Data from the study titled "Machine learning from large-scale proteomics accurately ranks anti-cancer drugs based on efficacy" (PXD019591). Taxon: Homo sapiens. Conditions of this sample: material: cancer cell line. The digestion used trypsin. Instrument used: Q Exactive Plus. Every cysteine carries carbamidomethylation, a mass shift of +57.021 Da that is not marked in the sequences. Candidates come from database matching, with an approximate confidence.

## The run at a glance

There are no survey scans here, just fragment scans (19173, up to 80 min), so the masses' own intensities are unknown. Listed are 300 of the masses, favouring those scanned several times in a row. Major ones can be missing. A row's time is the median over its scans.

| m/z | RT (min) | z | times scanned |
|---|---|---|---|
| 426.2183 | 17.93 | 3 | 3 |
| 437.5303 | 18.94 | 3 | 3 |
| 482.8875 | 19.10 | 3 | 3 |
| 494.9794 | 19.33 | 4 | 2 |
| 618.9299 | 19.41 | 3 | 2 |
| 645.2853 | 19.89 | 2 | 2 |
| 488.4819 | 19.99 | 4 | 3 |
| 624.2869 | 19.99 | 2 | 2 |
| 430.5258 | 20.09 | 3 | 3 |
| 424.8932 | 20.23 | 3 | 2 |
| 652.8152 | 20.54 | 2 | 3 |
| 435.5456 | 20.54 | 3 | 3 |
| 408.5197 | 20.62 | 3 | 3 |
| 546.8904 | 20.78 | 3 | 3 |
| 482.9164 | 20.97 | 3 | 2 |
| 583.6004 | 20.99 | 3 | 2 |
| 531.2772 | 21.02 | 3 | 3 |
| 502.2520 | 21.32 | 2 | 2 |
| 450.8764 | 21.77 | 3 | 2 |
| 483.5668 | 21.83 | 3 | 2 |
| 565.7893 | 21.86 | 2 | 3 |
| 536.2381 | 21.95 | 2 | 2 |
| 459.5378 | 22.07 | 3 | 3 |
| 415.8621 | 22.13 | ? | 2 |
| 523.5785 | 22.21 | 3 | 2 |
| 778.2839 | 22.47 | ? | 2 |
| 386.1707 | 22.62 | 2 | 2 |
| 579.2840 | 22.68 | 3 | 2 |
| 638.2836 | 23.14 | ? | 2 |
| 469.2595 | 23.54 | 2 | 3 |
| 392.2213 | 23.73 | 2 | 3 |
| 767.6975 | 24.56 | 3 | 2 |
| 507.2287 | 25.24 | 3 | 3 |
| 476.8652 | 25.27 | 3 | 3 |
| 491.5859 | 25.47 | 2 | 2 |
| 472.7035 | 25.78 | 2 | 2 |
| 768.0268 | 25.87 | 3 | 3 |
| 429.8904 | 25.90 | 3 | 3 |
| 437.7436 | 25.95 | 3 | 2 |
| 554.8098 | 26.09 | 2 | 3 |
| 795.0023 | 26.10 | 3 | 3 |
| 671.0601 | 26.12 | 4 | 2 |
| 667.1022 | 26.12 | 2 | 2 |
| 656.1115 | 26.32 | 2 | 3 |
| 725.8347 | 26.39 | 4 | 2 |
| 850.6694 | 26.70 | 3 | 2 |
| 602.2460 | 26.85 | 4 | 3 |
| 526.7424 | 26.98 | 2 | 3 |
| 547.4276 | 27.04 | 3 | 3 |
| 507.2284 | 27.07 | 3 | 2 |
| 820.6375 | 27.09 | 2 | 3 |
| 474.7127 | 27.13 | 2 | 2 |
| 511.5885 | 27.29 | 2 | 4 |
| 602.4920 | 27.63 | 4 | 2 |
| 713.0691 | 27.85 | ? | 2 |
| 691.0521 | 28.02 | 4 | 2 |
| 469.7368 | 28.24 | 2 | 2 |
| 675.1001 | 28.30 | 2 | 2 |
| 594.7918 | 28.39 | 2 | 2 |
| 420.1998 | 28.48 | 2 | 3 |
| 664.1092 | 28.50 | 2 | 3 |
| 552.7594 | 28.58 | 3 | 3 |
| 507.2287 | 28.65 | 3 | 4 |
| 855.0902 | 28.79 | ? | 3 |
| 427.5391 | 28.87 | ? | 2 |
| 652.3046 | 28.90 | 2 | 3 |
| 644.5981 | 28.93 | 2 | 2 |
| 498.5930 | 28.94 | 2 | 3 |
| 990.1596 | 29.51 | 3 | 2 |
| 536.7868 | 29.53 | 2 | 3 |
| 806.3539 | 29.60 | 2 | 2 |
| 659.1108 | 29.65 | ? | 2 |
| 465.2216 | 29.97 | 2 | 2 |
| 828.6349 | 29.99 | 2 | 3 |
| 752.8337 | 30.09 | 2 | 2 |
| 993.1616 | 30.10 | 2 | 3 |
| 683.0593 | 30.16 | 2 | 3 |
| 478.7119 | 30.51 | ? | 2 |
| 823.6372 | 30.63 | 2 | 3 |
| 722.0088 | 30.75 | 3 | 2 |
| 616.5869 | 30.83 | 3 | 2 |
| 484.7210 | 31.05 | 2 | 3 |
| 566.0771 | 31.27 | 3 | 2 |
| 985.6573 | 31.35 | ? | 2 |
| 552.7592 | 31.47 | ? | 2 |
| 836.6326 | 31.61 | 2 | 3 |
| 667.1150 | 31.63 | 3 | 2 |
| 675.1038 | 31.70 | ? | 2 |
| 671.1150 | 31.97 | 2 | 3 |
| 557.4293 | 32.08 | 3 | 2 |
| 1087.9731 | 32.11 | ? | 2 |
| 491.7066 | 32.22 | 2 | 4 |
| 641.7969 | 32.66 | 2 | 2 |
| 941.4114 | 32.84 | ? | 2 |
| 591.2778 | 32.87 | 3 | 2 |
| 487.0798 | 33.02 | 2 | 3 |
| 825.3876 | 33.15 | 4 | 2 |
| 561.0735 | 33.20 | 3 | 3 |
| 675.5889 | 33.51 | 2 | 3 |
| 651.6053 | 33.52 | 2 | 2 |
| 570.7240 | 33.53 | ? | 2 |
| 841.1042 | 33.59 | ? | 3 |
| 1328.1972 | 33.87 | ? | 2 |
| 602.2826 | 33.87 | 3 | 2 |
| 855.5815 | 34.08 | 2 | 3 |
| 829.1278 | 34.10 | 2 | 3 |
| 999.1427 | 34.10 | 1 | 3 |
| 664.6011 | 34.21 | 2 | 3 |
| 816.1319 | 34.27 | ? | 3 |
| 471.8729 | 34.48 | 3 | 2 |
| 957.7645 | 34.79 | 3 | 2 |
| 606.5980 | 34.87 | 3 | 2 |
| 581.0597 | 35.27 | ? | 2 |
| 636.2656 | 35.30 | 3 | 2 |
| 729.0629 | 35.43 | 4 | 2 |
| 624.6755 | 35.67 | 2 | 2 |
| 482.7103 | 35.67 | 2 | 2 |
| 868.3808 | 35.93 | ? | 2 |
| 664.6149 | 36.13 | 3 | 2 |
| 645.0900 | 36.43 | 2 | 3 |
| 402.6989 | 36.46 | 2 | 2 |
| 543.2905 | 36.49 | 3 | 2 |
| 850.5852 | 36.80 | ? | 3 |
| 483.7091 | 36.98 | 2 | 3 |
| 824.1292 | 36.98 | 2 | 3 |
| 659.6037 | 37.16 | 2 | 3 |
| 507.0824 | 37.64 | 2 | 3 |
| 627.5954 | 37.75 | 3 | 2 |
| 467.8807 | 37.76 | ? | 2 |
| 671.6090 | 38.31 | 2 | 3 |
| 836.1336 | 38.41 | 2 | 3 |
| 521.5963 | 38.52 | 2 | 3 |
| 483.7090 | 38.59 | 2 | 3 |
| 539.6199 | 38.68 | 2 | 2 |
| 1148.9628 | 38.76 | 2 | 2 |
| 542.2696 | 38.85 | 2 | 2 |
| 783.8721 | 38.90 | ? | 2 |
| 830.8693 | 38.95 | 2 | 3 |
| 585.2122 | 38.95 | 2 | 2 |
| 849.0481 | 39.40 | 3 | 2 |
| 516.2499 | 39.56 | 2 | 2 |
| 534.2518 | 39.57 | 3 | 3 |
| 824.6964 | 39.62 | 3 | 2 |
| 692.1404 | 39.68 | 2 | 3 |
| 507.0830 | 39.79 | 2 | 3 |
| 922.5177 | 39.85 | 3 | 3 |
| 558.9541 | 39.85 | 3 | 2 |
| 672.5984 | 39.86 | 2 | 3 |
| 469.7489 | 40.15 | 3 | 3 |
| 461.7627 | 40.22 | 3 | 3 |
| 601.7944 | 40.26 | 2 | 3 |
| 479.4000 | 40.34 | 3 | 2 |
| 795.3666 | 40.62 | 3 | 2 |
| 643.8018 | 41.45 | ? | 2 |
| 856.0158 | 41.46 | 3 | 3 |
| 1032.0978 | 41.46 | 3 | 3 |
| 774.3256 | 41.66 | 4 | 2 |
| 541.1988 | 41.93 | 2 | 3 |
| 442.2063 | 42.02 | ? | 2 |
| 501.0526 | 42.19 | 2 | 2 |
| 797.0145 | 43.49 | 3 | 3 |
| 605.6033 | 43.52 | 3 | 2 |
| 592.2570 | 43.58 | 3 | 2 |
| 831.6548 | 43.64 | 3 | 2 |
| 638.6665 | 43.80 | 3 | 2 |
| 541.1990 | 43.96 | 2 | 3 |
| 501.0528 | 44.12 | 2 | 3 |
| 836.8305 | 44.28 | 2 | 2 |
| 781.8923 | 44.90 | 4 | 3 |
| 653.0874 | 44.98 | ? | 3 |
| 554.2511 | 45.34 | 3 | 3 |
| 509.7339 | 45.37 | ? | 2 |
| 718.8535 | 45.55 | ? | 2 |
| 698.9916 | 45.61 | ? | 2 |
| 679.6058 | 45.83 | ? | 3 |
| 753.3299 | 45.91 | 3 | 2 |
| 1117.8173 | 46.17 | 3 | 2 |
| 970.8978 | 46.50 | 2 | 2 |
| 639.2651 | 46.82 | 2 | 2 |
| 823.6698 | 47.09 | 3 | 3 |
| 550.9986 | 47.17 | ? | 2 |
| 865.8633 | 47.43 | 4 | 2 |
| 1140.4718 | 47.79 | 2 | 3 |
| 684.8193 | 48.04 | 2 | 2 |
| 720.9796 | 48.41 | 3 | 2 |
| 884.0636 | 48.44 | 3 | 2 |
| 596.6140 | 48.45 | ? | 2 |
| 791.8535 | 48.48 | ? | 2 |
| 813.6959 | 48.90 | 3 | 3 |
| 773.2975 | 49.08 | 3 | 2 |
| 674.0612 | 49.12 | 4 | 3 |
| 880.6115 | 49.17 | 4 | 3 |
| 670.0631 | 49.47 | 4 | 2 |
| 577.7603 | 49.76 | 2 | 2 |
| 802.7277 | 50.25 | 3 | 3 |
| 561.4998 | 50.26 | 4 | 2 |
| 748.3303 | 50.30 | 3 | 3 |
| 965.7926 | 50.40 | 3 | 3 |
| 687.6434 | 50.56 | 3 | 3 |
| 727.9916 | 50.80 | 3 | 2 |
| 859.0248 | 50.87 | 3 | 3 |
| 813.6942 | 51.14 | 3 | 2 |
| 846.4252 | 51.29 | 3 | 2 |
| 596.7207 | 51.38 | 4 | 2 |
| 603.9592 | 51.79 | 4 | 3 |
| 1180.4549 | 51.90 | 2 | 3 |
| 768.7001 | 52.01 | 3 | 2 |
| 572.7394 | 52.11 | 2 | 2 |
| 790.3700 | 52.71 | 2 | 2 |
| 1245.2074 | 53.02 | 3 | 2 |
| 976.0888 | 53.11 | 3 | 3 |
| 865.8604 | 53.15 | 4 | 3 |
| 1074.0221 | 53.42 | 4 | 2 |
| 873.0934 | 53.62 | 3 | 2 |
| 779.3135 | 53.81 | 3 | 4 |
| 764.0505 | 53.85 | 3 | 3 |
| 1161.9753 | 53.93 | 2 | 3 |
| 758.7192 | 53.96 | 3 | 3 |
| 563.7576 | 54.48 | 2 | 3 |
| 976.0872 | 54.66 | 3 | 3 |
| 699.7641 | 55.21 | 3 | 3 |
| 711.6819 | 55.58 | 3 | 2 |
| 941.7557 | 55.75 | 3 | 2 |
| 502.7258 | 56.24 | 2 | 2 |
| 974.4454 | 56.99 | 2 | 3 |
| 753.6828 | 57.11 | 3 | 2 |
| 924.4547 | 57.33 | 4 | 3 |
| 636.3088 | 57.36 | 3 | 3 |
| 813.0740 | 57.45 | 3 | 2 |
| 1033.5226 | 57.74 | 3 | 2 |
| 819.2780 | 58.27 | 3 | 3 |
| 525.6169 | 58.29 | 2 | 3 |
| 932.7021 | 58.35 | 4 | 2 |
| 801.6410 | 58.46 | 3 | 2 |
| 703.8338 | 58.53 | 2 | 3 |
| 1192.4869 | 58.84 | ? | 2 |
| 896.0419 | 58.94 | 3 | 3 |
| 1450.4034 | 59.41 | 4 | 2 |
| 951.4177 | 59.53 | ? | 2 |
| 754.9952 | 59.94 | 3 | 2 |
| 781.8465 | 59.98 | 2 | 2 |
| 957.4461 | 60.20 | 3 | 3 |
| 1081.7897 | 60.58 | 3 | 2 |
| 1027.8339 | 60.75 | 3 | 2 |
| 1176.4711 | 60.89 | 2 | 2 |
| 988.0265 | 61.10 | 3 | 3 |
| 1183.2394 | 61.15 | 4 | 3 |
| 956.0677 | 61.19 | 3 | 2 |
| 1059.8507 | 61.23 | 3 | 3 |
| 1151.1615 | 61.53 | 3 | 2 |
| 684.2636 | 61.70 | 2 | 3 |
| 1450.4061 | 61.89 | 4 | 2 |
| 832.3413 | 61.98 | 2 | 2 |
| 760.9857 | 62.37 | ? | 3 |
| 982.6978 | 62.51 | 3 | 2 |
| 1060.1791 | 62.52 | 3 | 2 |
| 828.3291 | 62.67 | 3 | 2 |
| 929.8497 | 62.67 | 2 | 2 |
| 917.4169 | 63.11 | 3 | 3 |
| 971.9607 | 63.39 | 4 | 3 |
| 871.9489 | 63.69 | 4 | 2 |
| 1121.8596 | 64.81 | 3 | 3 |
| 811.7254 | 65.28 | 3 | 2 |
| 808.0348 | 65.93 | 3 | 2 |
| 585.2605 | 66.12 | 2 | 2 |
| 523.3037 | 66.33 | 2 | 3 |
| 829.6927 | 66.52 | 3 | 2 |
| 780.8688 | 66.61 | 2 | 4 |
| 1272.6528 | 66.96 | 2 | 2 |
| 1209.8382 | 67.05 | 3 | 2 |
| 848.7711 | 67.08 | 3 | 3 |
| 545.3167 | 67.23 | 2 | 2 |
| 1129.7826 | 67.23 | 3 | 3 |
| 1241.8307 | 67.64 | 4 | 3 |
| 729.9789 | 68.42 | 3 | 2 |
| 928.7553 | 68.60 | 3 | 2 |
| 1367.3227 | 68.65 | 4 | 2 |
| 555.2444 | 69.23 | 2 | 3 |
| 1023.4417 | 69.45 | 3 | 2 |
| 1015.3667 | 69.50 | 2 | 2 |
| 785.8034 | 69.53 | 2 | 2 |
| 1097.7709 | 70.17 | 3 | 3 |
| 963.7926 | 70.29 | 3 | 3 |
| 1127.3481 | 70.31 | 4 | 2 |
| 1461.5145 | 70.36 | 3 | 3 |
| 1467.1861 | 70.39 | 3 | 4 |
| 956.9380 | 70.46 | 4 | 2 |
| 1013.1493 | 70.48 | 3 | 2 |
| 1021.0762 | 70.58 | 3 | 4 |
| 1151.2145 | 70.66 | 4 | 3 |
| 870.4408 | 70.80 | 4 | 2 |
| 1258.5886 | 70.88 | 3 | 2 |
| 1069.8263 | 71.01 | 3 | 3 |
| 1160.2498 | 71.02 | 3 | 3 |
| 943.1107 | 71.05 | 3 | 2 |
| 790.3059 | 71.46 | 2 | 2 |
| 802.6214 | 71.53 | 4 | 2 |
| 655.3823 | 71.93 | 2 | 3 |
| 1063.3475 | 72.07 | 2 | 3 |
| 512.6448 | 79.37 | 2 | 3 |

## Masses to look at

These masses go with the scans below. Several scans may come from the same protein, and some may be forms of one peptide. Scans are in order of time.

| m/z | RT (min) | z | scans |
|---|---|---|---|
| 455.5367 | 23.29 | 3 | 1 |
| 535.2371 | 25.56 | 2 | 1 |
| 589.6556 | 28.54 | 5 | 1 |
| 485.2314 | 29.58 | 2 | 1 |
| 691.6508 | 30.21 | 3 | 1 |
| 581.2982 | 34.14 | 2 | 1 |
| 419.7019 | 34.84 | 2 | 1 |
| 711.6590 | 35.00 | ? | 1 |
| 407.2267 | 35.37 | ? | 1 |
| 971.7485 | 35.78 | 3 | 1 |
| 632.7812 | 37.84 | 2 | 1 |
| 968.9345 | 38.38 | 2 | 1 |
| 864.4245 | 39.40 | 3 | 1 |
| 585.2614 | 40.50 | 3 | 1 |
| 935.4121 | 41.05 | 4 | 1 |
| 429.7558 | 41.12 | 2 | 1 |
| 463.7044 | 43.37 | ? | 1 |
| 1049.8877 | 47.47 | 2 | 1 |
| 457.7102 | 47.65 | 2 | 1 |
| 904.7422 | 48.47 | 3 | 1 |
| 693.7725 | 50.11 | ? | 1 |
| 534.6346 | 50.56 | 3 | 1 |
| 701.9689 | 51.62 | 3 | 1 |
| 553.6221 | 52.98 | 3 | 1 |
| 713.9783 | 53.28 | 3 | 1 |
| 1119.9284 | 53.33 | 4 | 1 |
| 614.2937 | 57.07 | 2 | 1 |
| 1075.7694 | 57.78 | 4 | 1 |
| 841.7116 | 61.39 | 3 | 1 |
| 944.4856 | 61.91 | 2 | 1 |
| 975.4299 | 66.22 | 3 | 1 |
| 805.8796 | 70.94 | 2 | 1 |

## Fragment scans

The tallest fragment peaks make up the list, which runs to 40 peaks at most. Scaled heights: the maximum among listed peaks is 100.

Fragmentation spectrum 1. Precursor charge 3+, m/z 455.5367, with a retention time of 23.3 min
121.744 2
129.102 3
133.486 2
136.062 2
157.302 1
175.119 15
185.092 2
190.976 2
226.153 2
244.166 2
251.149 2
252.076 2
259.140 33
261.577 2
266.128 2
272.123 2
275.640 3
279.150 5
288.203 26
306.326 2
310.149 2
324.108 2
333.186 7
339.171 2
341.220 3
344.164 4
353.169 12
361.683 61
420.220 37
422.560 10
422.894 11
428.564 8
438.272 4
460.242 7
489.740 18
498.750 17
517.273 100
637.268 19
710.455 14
Rank 1: ATHGSNS[Phospho]LPSSAR
Confidence in the match: 50%
Also possible: ATHGS[Phospho]NSLPSSAR, 45%
Same sequence; the site is what is uncertain.
Matched peaks (top candidate): {"517.273": "y5", "420.220": "y4", "259.140": "y5^2+", "637.268": "b7-98", "175.119": "y1", "333.186": "y3", "185.092": "int. PS", "310.149": "b3", "272.123": "int. PSS"}

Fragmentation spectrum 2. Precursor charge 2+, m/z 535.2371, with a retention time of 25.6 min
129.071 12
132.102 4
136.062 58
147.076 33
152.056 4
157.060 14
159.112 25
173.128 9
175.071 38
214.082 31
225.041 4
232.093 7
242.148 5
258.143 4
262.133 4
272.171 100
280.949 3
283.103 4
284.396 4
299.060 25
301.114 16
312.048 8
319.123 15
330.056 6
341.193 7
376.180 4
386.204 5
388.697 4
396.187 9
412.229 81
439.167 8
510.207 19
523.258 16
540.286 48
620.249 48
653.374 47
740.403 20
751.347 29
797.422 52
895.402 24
Rank 1: SSGSLQAS[Phospho]PR
Confidence in the match: 99%
Matched peaks: {"272.171": "y2", "412.229": "y4-98", "797.422": "y8-98", "540.286": "y5-98", "620.249": "y5-18", "653.374": "y6-98", "175.071": "b2", "147.076": "a2", "214.082": "b3-18", "751.347": "y6", "895.402": "y8", "740.403": "y7-98", "510.207": "y4", "301.114": "b4-18", "319.123": "b4", "157.060": "b2-18", "439.167": "y3", "232.093": "b3", "341.193": "y3-98", "242.148": "int. LQ", "386.204": "int. GSLQ", "376.180": "y6^2+", "258.143": "int. GSL"}

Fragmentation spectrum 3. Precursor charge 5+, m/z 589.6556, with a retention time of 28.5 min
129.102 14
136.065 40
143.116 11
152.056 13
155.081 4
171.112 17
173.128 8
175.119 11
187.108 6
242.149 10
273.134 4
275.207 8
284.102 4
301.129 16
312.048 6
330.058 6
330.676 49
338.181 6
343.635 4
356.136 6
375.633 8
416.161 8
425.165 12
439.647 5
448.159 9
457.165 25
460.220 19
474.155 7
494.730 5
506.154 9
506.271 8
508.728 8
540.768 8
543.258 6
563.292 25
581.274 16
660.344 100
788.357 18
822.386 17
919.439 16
Rank 1: no peptide assigned

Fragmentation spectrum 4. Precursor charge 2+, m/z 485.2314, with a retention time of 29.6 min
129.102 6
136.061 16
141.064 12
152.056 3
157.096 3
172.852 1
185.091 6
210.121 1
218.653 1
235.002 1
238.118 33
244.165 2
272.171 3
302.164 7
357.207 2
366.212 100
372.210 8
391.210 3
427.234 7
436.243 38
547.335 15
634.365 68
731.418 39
Rank 1: S[Phospho]APSFRPK
Confidence in the match: 99%
Matched peaks: {"366.212": "y6^2+", "634.365": "y5", "731.418": "y6", "436.243": "p-98^2+", "238.118": "b3-98", "547.335": "y4", "141.064": "b2-98", "185.091": "int. PS", "129.102": "y1-18", "157.096": "int. PS-28", "391.210": "int. SFR", "357.207": "y6-18^2+", "244.165": "y2"}

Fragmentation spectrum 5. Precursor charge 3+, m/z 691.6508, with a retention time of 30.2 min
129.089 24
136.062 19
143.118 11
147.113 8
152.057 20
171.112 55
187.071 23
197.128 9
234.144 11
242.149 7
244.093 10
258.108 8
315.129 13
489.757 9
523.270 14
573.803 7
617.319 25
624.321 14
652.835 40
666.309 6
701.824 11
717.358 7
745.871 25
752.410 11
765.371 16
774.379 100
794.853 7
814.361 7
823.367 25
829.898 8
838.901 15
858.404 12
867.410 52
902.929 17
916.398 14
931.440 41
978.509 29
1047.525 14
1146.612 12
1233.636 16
Rank 1: LGAGEGGEASVS[Phospho]PEKTSTTSK
Confidence in the match: 98%
Matched peaks: {"774.379": "y16-98^2+", "171.112": "b2", "867.410": "y18-98^2+", "931.440": "y20-98^2+", "652.835": "y13-98^2+", "978.509": "y9", "617.319": "y12-98^2+", "823.367": "y16^2+", "745.871": "y15-98^2+", "187.071": "int. GE", "902.929": "y19-98^2+", "1233.636": "y12-98", "838.901": "y17-98^2+", "1047.525": "y10-98", "523.270": "y5", "624.321": "y6", "916.398": "y18^2+", "315.129": "int. GAGE", "701.824": "y13^2+", "143.118": "a2", "752.410": "y7", "234.144": "y2", "244.093": "int. GEG", "489.757": "y9^2+", "147.113": "y1", "258.108": "int. AGE", "794.853": "y15^2+", "242.149": "b3", "814.361": "y16-18^2+", "717.358": "y14-98^2+", "573.803": "y11-98^2+", "666.309": "y12^2+"}

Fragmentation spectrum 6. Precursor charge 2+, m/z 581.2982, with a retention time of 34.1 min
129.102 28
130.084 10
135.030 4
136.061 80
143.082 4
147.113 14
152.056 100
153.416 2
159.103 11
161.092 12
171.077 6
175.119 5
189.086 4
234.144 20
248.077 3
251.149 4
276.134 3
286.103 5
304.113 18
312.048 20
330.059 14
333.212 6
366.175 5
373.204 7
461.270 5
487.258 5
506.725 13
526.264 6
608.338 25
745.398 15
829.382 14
Rank 1: TSDLHFQVSK
Confidence in the match: 99%
Matched peaks: {"129.102": "y1-18", "608.338": "y5", "234.144": "y2", "304.113": "b3", "745.398": "y6", "147.113": "y1", "829.382": "b7", "161.092": "a2", "130.084": "y1-17", "373.204": "y6^2+", "333.212": "y3", "171.077": "b2-18", "286.103": "b3-18", "461.270": "y4", "487.258": "y8^2+", "366.175": "int. DLH", "189.086": "b2"}

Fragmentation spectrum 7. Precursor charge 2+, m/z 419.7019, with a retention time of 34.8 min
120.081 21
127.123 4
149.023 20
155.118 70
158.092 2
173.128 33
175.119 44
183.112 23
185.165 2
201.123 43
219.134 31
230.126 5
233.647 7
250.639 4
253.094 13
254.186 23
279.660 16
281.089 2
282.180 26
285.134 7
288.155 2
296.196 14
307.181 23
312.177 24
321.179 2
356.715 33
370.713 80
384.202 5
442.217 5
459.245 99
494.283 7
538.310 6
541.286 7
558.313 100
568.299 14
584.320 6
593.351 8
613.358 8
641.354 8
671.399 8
Rank 1: not identified

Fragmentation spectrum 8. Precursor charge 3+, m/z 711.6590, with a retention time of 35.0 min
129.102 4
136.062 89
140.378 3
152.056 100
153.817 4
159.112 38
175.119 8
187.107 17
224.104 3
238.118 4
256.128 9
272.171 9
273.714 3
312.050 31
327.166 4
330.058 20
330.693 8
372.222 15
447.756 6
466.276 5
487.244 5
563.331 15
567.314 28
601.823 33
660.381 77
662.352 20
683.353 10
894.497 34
Rank 1: SVSASSGPCS[Phospho]PAAPHPPPPPR
Confidence in the match: 80%
Matched peaks: {"660.381": "y6", "159.112": "a2", "894.497": "y8", "601.823": "y12-98^2+", "567.314": "y11^2+", "187.107": "b2", "563.331": "y5", "272.171": "y2", "256.128": "b3-18", "330.693": "y6^2+", "175.119": "y1", "447.756": "y8^2+", "466.276": "y4", "327.166": "b4-18"}

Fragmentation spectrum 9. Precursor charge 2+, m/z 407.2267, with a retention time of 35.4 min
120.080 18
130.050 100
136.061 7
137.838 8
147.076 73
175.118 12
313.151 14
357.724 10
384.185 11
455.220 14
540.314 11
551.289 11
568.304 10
Rank 1: EPVELAR
Confidence in the match: 55%
Matched peaks: {"455.220": "b4", "175.118": "y1", "568.304": "b5"}

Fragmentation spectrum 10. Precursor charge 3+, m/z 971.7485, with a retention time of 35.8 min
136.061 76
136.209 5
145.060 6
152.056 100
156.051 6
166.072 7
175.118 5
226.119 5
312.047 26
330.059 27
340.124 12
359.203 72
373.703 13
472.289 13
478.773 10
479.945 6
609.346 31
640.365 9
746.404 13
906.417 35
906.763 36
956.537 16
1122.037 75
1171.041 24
Rank 1: SGSGS[Phospho]VGN[Deamidated]GS[Phospho]SRYSPSQNSPIHHIPSR
Confidence in the match: 50%
Also possible: SGSGSVGNGSSRYS[Phospho]PSQNS[Phospho]PIHHIPSR at M+1, 5%; SGSGS[Phospho]VGNGS[Phospho]SRYSPSQN[Deamidated]SPIHHIPSR, 5%
Matched peaks (top candidate): {"359.203": "y3", "609.346": "y5", "956.537": "y8", "472.289": "y4", "746.404": "y6", "373.703": "y6^2+", "478.773": "y8^2+", "145.060": "b2", "175.118": "y1"}

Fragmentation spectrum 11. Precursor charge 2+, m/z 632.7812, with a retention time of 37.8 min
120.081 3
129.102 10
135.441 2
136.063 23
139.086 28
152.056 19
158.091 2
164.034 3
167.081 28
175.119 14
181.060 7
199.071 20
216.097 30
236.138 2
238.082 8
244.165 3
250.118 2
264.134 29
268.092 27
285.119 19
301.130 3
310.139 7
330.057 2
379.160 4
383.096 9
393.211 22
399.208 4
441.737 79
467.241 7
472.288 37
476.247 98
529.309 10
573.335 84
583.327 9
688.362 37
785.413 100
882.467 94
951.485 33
Rank 1: NTS[Phospho]PTPDPTVR
Confidence in the match: 90%
Also possible: NTS[Phospho]PPTDPTVR, 10%
The order of two neighbouring residues is in doubt.
Matched peaks (top candidate): {"785.413": "y7", "476.247": "y9-98^2+", "882.467": "y8", "441.737": "y8^2+", "472.288": "y4", "951.485": "y9-98", "216.097": "b2", "393.211": "y7^2+", "199.071": "b2-17", "285.119": "b3-98", "175.119": "y1", "383.096": "b3", "310.139": "int. PDP", "158.091": "y1-17"}

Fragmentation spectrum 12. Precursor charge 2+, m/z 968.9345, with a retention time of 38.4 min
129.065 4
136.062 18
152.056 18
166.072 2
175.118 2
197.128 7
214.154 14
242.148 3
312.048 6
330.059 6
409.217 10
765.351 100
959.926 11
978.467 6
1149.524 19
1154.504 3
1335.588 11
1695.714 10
Rank 1: QISGTDGEGNNVPSGDFSR
Confidence in the match: 90%
Matched peaks: {"765.351": "y7", "1149.524": "y11", "214.154": "a2", "959.926": "p-18^2+", "1335.588": "y13", "1695.714": "y17", "409.217": "y3", "197.128": "int. VP", "978.467": "y9", "242.148": "b2", "1154.504": "b12-18", "175.118": "y1"}

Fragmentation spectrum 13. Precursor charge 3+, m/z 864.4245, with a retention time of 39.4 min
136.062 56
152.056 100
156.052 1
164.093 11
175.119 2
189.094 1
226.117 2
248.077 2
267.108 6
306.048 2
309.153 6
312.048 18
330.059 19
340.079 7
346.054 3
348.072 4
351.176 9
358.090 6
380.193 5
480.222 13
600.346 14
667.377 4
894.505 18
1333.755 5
Rank 1: VNHEPEPAGGATPGATLPKS[Phospho]PSQLR
Confidence in the match: 85%
Matched peaks: {"894.505": "y8-98", "600.346": "y5", "480.222": "b4", "351.176": "b3", "1333.755": "y13-98", "667.377": "y13-98^2+", "175.119": "y1", "226.117": "int. PAG"}

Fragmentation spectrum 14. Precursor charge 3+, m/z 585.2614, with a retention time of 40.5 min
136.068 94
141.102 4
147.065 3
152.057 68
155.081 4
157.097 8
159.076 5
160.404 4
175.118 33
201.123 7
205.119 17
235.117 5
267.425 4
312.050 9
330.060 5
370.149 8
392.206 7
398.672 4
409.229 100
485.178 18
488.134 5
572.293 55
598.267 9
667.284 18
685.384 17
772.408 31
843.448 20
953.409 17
Rank 1: S[Phospho]YHDLSQASLYPHR
Confidence in the match: 98%
Matched peaks: {"409.229": "y3", "572.293": "y4", "175.118": "y1", "772.408": "y6", "843.448": "y7", "485.178": "b4-98", "685.384": "y5", "205.119": "y3^2+", "598.267": "b5-98", "370.149": "b3-98", "392.206": "y3-17", "201.123": "int. LS", "159.076": "int. AS", "235.117": "int. PH"}

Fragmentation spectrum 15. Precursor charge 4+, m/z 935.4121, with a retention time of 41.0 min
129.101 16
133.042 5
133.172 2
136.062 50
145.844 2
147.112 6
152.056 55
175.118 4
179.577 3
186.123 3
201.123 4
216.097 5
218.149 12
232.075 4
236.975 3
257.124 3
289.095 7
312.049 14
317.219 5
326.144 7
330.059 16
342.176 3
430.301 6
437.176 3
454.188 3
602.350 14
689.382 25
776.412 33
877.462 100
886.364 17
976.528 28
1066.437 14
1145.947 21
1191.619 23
Rank 1: GKSS[Phospho]PICSTTGDDKLCADSACQQNTVTSSGDLVAK
Confidence in the match: 50%
Also possible: GKS[Phospho]SPICSTTGDDKLCADSACQQNTVTSSGDLVAK, 15%; GKSSPICS[Phospho]TTGDDKLCADSACQQNTVTSSGDLVAK, 10%; GKSSPICSTTGDDKLCADS[Phospho]ACQQNTVTSSGDLVAK, 5%
Same sequence; the site is what is uncertain.
Matched peaks (top candidate): {"877.462": "y9", "776.412": "y8", "976.528": "y10", "689.382": "y7", "1191.619": "y12", "129.101": "y1-18", "602.350": "y6", "1066.437": "b20^2+", "218.149": "y2", "289.095": "int. CQ", "147.112": "y1", "430.301": "y4", "317.219": "y3", "216.097": "int. NT", "133.042": "imm(C(cam))", "201.123": "y2-17", "232.075": "int. CA", "342.176": "b4-98", "186.123": "b2", "257.124": "int. QQ"}

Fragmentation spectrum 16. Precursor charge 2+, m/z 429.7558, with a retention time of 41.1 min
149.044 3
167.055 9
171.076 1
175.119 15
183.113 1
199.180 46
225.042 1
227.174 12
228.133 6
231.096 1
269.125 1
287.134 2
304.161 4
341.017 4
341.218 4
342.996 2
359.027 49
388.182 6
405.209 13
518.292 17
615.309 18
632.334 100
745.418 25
Rank 1: LLNLTER
Confidence in the match: 50%
Also possible: ILNLTER, 50%
I/L variants: identical fragment masses.
Matched peaks (top candidate): {"632.334": "y5", "199.180": "a2", "745.418": "y6", "615.309": "y5-17", "518.292": "y4", "175.119": "y1", "405.209": "y3", "227.174": "b2", "228.133": "int. LN", "388.182": "y3-17", "341.218": "b3", "304.161": "y2", "287.134": "y2-17", "231.096": "int. TE"}

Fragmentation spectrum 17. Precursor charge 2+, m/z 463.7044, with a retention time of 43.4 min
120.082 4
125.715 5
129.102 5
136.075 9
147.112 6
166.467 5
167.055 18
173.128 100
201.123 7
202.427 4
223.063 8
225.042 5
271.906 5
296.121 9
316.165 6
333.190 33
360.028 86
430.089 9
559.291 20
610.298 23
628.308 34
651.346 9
Rank 1: SIS[Phospho]PEWK
Confidence in the match: 98%
Matched peaks: {"173.128": "a2", "628.308": "y5-98", "333.190": "y2", "559.291": "y4", "201.123": "b2", "147.112": "y1", "316.165": "y2-17", "129.102": "y1-18"}

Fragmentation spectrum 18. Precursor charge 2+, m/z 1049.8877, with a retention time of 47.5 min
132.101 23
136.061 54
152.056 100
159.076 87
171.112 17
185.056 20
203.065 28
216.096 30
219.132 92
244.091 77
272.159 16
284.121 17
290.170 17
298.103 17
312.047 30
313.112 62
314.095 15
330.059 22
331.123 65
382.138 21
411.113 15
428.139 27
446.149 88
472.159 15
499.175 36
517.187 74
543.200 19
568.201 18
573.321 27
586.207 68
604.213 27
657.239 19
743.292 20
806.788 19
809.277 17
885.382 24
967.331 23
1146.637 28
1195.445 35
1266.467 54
Rank 1: DSQDASAEQS[Phospho]DHDDEVASL
Confidence in the match: 95%
Also possible: DSQDAS[Phospho]AEQSDHDDEVASL, 5%
Same sequence; the site is what is uncertain.
Matched peaks (top candidate): {"219.132": "y2", "446.149": "b4", "159.076": "int. AS", "244.091": "int. QD", "517.187": "b5", "586.207": "b6-18", "331.123": "b3", "313.112": "b3-18", "499.175": "b5-18", "216.096": "int. SQ", "203.065": "b2", "428.139": "b4-18", "604.213": "b6", "885.382": "y8", "132.101": "y1", "185.056": "b2-18", "806.788": "b15-98^2+", "657.239": "b7-18", "171.112": "int. VA", "290.170": "y3", "272.159": "y3-18", "314.095": "b3-17"}

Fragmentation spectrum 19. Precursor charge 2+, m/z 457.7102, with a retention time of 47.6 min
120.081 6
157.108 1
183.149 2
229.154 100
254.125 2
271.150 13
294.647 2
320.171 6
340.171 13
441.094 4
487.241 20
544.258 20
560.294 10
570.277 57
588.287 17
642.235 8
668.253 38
Rank 1: RNS[Phospho]FTPL
Confidence in the match: 99%
Matched peaks: {"229.154": "y2", "668.253": "b5-18", "487.241": "b4-98", "588.287": "b5-98", "271.150": "b2", "340.171": "b3-98", "120.081": "imm(F)", "294.647": "b5-98^2+", "254.125": "b2-17"}

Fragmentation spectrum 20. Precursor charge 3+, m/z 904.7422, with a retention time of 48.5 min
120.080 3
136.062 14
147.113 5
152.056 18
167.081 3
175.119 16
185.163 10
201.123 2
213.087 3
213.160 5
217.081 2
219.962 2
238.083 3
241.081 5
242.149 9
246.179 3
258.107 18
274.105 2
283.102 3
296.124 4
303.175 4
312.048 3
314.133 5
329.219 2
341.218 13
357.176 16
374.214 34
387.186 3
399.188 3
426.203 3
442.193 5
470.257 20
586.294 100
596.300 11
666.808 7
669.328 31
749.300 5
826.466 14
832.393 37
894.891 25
Rank 1: VIQEVSGLPSEGASEGNQYT[Phospho]PDAQR
Confidence in the match: 90%
Matched peaks: {"586.294": "y5", "832.393": "y7-98", "374.214": "y3", "669.328": "y6-98", "894.891": "y17-98^2+", "470.257": "b4", "258.107": "int. QE", "175.119": "y1", "357.176": "int. QEV", "826.466": "b8", "341.218": "b3", "185.163": "a2", "242.149": "int. IQ", "314.133": "int. PSE", "749.300": "y6-18", "213.160": "b2", "442.193": "int. PSEGA", "296.124": "int. PSE-18", "303.175": "y2", "213.087": "int. PD", "274.105": "int. SEG", "217.081": "int. SE"}

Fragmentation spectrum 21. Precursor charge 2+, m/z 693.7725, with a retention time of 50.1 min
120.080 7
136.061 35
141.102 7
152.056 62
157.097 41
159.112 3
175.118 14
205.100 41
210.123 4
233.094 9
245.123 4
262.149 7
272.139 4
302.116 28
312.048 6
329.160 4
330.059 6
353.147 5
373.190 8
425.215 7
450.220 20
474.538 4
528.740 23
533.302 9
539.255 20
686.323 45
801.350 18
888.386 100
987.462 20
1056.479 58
Rank 1: TMS[Phospho]VSDFNYSR
Confidence in the match: 99%
Matched peaks: {"888.386": "y7", "1056.479": "y9-98", "686.323": "y5", "205.100": "a2", "302.116": "b3-98", "528.740": "y9-98^2+", "539.255": "y4", "801.350": "y6", "175.118": "y1", "233.094": "b2", "262.149": "y2", "425.215": "y3", "120.080": "imm(F)", "245.123": "y2-17"}

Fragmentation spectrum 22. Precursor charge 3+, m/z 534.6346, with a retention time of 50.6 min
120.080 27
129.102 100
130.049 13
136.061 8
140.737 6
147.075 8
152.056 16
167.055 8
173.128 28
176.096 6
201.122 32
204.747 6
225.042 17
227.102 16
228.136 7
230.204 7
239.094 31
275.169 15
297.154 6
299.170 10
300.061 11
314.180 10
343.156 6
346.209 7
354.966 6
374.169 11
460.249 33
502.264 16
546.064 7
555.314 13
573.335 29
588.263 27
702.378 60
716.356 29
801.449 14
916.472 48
Rank 1: SLKPEFVDIINAKQ
Confidence in the match: 99%
Matched peaks: {"702.378": "b6", "916.472": "b8", "460.249": "y4", "201.122": "b2", "573.335": "y5", "173.128": "a2", "120.080": "imm(F)", "588.263": "int. PEFVD", "502.264": "int. KPEF", "227.102": "int. PE", "275.169": "y2", "801.449": "b7", "555.314": "b5", "130.049": "y1-17", "374.169": "int. PEF", "299.170": "int. INA", "314.180": "int. NAK", "147.075": "y1", "346.209": "y3"}

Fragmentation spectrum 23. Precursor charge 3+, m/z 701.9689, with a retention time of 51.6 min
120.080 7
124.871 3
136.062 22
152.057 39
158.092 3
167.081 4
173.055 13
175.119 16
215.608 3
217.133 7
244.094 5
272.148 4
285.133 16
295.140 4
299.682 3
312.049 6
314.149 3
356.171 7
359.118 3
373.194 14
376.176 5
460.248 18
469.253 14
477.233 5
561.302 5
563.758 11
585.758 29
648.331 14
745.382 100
Rank 1: FHALSS[Phospho]PQS[Phospho]PFPSTPTSR
Confidence in the match: 65%
Also possible: FHALS[Phospho]SPQS[Phospho]PFPSTPTSR, 20%
Same sequence; the site is what is uncertain.
Matched peaks (top candidate): {"745.382": "y7", "460.248": "y4", "175.119": "y1", "285.133": "b2", "648.331": "y6", "469.253": "b4", "373.194": "y7^2+", "120.080": "imm(F)", "356.171": "b3", "561.302": "y5", "272.148": "y5-18^2+", "158.092": "y1-17"}

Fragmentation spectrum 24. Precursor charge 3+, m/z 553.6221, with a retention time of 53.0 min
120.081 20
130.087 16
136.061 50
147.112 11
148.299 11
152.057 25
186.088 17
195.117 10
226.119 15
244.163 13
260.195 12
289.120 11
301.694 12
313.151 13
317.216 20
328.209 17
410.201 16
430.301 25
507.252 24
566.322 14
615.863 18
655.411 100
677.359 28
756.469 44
Rank 1: TQT[Phospho]PPLGQTPQLGLK
Confidence in the match: 60%
Also possible: T[Phospho]QTPPLGQTPQLGLK, 35%
Same sequence; the site is what is uncertain.
Matched peaks (top candidate): {"655.411": "y6", "677.359": "b7-98", "430.301": "y4", "507.252": "b5-98", "317.216": "y3", "615.863": "y12-18^2+", "186.088": "int. GQ", "328.209": "y6^2+", "130.087": "y1-17", "410.201": "b4-98", "226.119": "int. PQ", "313.151": "b3-98", "260.195": "y2", "147.112": "y1"}

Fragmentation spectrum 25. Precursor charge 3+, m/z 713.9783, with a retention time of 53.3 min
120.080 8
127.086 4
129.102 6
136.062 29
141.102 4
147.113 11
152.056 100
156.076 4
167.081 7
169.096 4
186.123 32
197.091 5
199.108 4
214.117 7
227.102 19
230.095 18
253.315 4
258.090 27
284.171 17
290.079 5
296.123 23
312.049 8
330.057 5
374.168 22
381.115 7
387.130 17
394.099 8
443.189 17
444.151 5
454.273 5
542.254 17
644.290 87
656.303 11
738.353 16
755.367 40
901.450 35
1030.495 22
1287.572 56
Rank 1: NVS[Phospho]PEFVPCEGEGGFGLHK
Confidence in the match: 99%
Matched peaks: {"644.290": "y12^2+", "1287.572": "y12", "755.367": "b7-98", "901.450": "y9", "186.123": "a2", "258.090": "int. PC", "1030.495": "y10", "374.168": "int. PEF", "227.102": "int. PE", "230.095": "int. PC-28", "284.171": "y2", "387.130": "int. PCE", "147.113": "y1", "656.303": "b6-98", "394.099": "int. S[Phospho]PE", "120.080": "imm(F)", "214.117": "b2", "381.115": "b3", "129.102": "y1-18", "197.091": "b2-17", "290.079": "int. CE", "454.273": "y4", "444.151": "int. PCEG", "199.108": "int. PE-28"}

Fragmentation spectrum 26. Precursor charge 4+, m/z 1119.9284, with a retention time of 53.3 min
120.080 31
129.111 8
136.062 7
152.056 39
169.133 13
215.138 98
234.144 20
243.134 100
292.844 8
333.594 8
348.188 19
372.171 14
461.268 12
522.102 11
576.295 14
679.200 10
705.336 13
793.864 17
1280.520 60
Rank 1: IEEPVSMEMDNHMSDKDESCYDNAEAAFS[Phospho]DDEEDLNSK
Confidence in the match: 55%
Matched peaks: {"243.134": "b2", "215.138": "a2", "1280.520": "y11-98", "120.080": "imm(F)", "234.144": "y2", "348.188": "y3", "372.171": "b3", "576.295": "y5", "705.336": "y6", "461.268": "y4"}

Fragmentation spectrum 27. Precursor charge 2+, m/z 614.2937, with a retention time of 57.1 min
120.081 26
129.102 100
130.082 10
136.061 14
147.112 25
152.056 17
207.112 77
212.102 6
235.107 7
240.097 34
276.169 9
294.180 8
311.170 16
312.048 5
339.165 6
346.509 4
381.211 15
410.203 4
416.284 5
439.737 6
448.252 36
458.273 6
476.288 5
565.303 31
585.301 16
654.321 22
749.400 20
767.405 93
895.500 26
Rank 1: SFKLS[Phospho]GFSFK
Confidence in the match: 99%
Matched peaks: {"129.102": "y1-18", "767.405": "y7-98", "207.112": "a2", "448.252": "y8-98^2+", "565.303": "p-98^2+", "120.081": "imm(F)", "895.500": "y8-98", "147.112": "y1", "654.321": "y6-98", "749.400": "b7-98", "585.301": "y5", "381.211": "y3", "276.169": "y2-18", "294.180": "y2", "235.107": "b2", "458.273": "b4-18", "476.288": "b4"}

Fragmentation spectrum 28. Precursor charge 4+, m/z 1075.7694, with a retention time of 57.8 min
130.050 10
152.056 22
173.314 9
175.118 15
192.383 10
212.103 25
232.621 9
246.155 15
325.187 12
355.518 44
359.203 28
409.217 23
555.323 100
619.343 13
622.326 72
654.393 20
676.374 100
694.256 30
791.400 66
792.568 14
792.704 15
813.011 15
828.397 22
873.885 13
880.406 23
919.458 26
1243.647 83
Rank 1: unknown

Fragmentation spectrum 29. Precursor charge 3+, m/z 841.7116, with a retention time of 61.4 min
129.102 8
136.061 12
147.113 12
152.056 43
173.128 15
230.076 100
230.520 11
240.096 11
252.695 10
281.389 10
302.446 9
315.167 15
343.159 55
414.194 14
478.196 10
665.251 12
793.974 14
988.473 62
Rank 1: DNLAQQSFNMEQANYTIQS[Phospho]LK
Confidence in the match: 35%
Also possible: DNLAQQSFNMEQANYT[Phospho]IQSLK, 15%; DNLAQQSFNMEQANY[Phospho]TIQSLK, 5%
Same sequence; the site is what is uncertain.
Matched peaks (top candidate): {"230.076": "b2", "343.159": "b3", "315.167": "a3", "414.194": "b4", "147.113": "y1", "129.102": "y1-18"}

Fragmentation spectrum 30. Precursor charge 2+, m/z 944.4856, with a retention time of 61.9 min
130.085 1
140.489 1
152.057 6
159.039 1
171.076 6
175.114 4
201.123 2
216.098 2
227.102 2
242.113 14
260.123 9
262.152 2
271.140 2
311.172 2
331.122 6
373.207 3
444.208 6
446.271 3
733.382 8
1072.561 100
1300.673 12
Rank 1: STALSQDIPEIASEALSR
Confidence in the match: 90%
Matched peaks: {"1072.561": "y10", "242.113": "b3-18", "1300.673": "y12", "260.123": "b3", "733.382": "y7", "444.208": "int. LSQD", "331.122": "int. SQD", "171.076": "b2-18", "446.271": "y4", "373.207": "b4", "262.152": "y2", "216.098": "int. SQ", "227.102": "int. PE", "201.123": "int. LS"}

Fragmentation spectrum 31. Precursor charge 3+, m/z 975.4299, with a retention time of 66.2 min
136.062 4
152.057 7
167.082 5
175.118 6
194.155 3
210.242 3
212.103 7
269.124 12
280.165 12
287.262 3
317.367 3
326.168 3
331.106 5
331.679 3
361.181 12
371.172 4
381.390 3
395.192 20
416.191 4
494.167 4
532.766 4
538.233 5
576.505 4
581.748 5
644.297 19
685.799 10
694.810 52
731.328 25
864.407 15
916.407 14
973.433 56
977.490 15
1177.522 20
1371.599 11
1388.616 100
Rank 1: S[Phospho]PLDPDSGLLSCTLPNGFGGQSGPEGER
Confidence in the match: 90%
Matched peaks: {"1388.616": "y14", "973.433": "y10", "694.810": "y14^2+", "731.328": "y7", "395.192": "b4-98", "1177.522": "y12", "644.297": "y6", "864.407": "b9-98", "977.490": "b10-98", "916.407": "y9", "361.181": "y3", "269.124": "int. PNG", "280.165": "b3-98", "1371.599": "y14-17", "685.799": "y14-18^2+", "212.103": "int. PN", "175.118": "y1", "167.082": "b2-98", "416.191": "int. PNGF", "326.168": "int. PLD"}

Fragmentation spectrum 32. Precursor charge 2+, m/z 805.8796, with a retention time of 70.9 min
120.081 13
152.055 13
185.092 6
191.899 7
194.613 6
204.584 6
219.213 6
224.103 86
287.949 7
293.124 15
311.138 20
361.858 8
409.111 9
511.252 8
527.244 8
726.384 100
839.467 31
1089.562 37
Rank 1: S[Phospho]PGSISYLPSFFTK
Confidence in the match: 70%
Also possible: SPGS[Phospho]ISYLPSFFTK, 15%
Same sequence; the site is what is uncertain.
Matched peaks (top candidate): {"726.384": "y6", "224.103": "b3-98", "1089.562": "y9", "839.467": "y7", "311.138": "b4-98", "120.081": "imm(F)", "409.111": "b4", "511.252": "b6-98", "185.092": "int. PS"}

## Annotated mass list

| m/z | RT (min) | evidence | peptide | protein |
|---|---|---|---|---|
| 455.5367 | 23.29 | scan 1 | ATHGSNS[Phospho]LPSSAR (site uncertain) | DLG5 |
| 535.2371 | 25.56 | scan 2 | SSGSLQAS[Phospho]PR | EDC4 |
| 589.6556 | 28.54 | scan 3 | no label | - |
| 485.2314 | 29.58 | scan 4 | S[Phospho]APSFRPK | DLG5 |
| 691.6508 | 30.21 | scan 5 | LGAGEGGEASVS[Phospho]PEKTSTTSK | TCOF1 |
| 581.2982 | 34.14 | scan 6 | TSDLHFQVSK | HNRNPUL2 |
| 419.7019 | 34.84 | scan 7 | no label | - |
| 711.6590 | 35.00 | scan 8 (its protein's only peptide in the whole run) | SVSASSGPCS[Phospho]PAAPHPPPPPR (uncertain) | FAM83A, if the peptide is right (rests on one peptide) |
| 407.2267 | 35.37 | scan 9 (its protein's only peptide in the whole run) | EPVELAR (uncertain) | SARM1, if the peptide is right (rests on one peptide) |
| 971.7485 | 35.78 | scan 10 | SGSGS[Phospho]VGN[Deamidated]GS[Phospho]SRYSPSQNSPIHHIPSR (only a guess) | BCLAF1, if the peptide is right |
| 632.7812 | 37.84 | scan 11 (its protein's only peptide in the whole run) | NTS[Phospho]PTPDPTVR | ARMCX6 (rests on one peptide) |
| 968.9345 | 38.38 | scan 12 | QISGTDGEGNNVPSGDFSR | LAMA3 |
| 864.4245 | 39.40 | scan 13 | VNHEPEPAGGATPGATLPKS[Phospho]PSQLR | BIN1 |
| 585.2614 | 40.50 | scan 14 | S[Phospho]YHDLSQASLYPHR | PTPN13 |
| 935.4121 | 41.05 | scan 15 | GKSS[Phospho]PICSTTGDDKLCADSACQQNTVTSSGDLVAK (uncertain) | AKAP13, if the peptide is right |
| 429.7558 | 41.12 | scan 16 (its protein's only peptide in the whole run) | LLNLTER (I or L uncertain) | HOXA9 (or a close relative) (rests on one peptide) |
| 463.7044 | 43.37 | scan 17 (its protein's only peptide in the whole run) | SIS[Phospho]PEWK | MYO1C (rests on one peptide) |
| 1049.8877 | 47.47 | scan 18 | DSQDASAEQS[Phospho]DHDDEVASL (site uncertain) | EDC4 |
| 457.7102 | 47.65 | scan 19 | RNS[Phospho]FTPL | PFKFB2 |
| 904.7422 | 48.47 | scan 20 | VIQEVSGLPSEGASEGNQYT[Phospho]PDAQR | AFAP1L2 |
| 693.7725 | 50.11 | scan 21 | TMS[Phospho]VSDFNYSR | ERBIN |
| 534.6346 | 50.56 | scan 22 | SLKPEFVDIINAKQ | TPI1 |
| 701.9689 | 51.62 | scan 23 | FHALSS[Phospho]PQS[Phospho]PFPSTPTSR (site uncertain) | SIPA1L1 |
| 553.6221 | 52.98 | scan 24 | TQT[Phospho]PPLGQTPQLGLK (site uncertain) | EIF4G2 |
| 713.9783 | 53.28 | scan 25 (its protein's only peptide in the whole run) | NVS[Phospho]PEFVPCEGEGGFGLHK | CEP152 (rests on one peptide) |
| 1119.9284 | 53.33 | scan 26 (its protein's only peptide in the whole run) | IEEPVSMEMDNHMSDKDESCYDNAEAAFS[Phospho]DDEEDLNSK (uncertain) | INTS3, if the peptide is right (rests on one peptide) |
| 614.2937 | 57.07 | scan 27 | SFKLS[Phospho]GFSFK | MARCKS |
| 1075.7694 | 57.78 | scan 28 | no label | - |
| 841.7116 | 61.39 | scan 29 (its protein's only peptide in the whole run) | DNLAQQSFNMEQANYTIQS[Phospho]LK (only a guess) | CHMP5, if the peptide is right (rests on one peptide) |
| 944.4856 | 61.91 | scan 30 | STALSQDIPEIASEALSR | EDC4 |
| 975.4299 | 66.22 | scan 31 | S[Phospho]PLDPDSGLLSCTLPNGFGGQSGPEGER | SENP3 |
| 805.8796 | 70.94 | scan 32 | S[Phospho]PGSISYLPSFFTK (site uncertain) | NCOR1 |

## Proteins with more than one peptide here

- Scans 1 and 4: 2 peptides of Disks large homolog 5 (DLG5, Q8TDM6). These scans cover residues 1115-1122 and 1248-1260 of its 1919 residues.
- Scans 2, 18 and 30: 3 peptides of Enhancer of mRNA-decapping protein 4 (EDC4, Q6P2E9). These scans cover residues 669-678, 737-754 and 870-888 of its 1401 residues.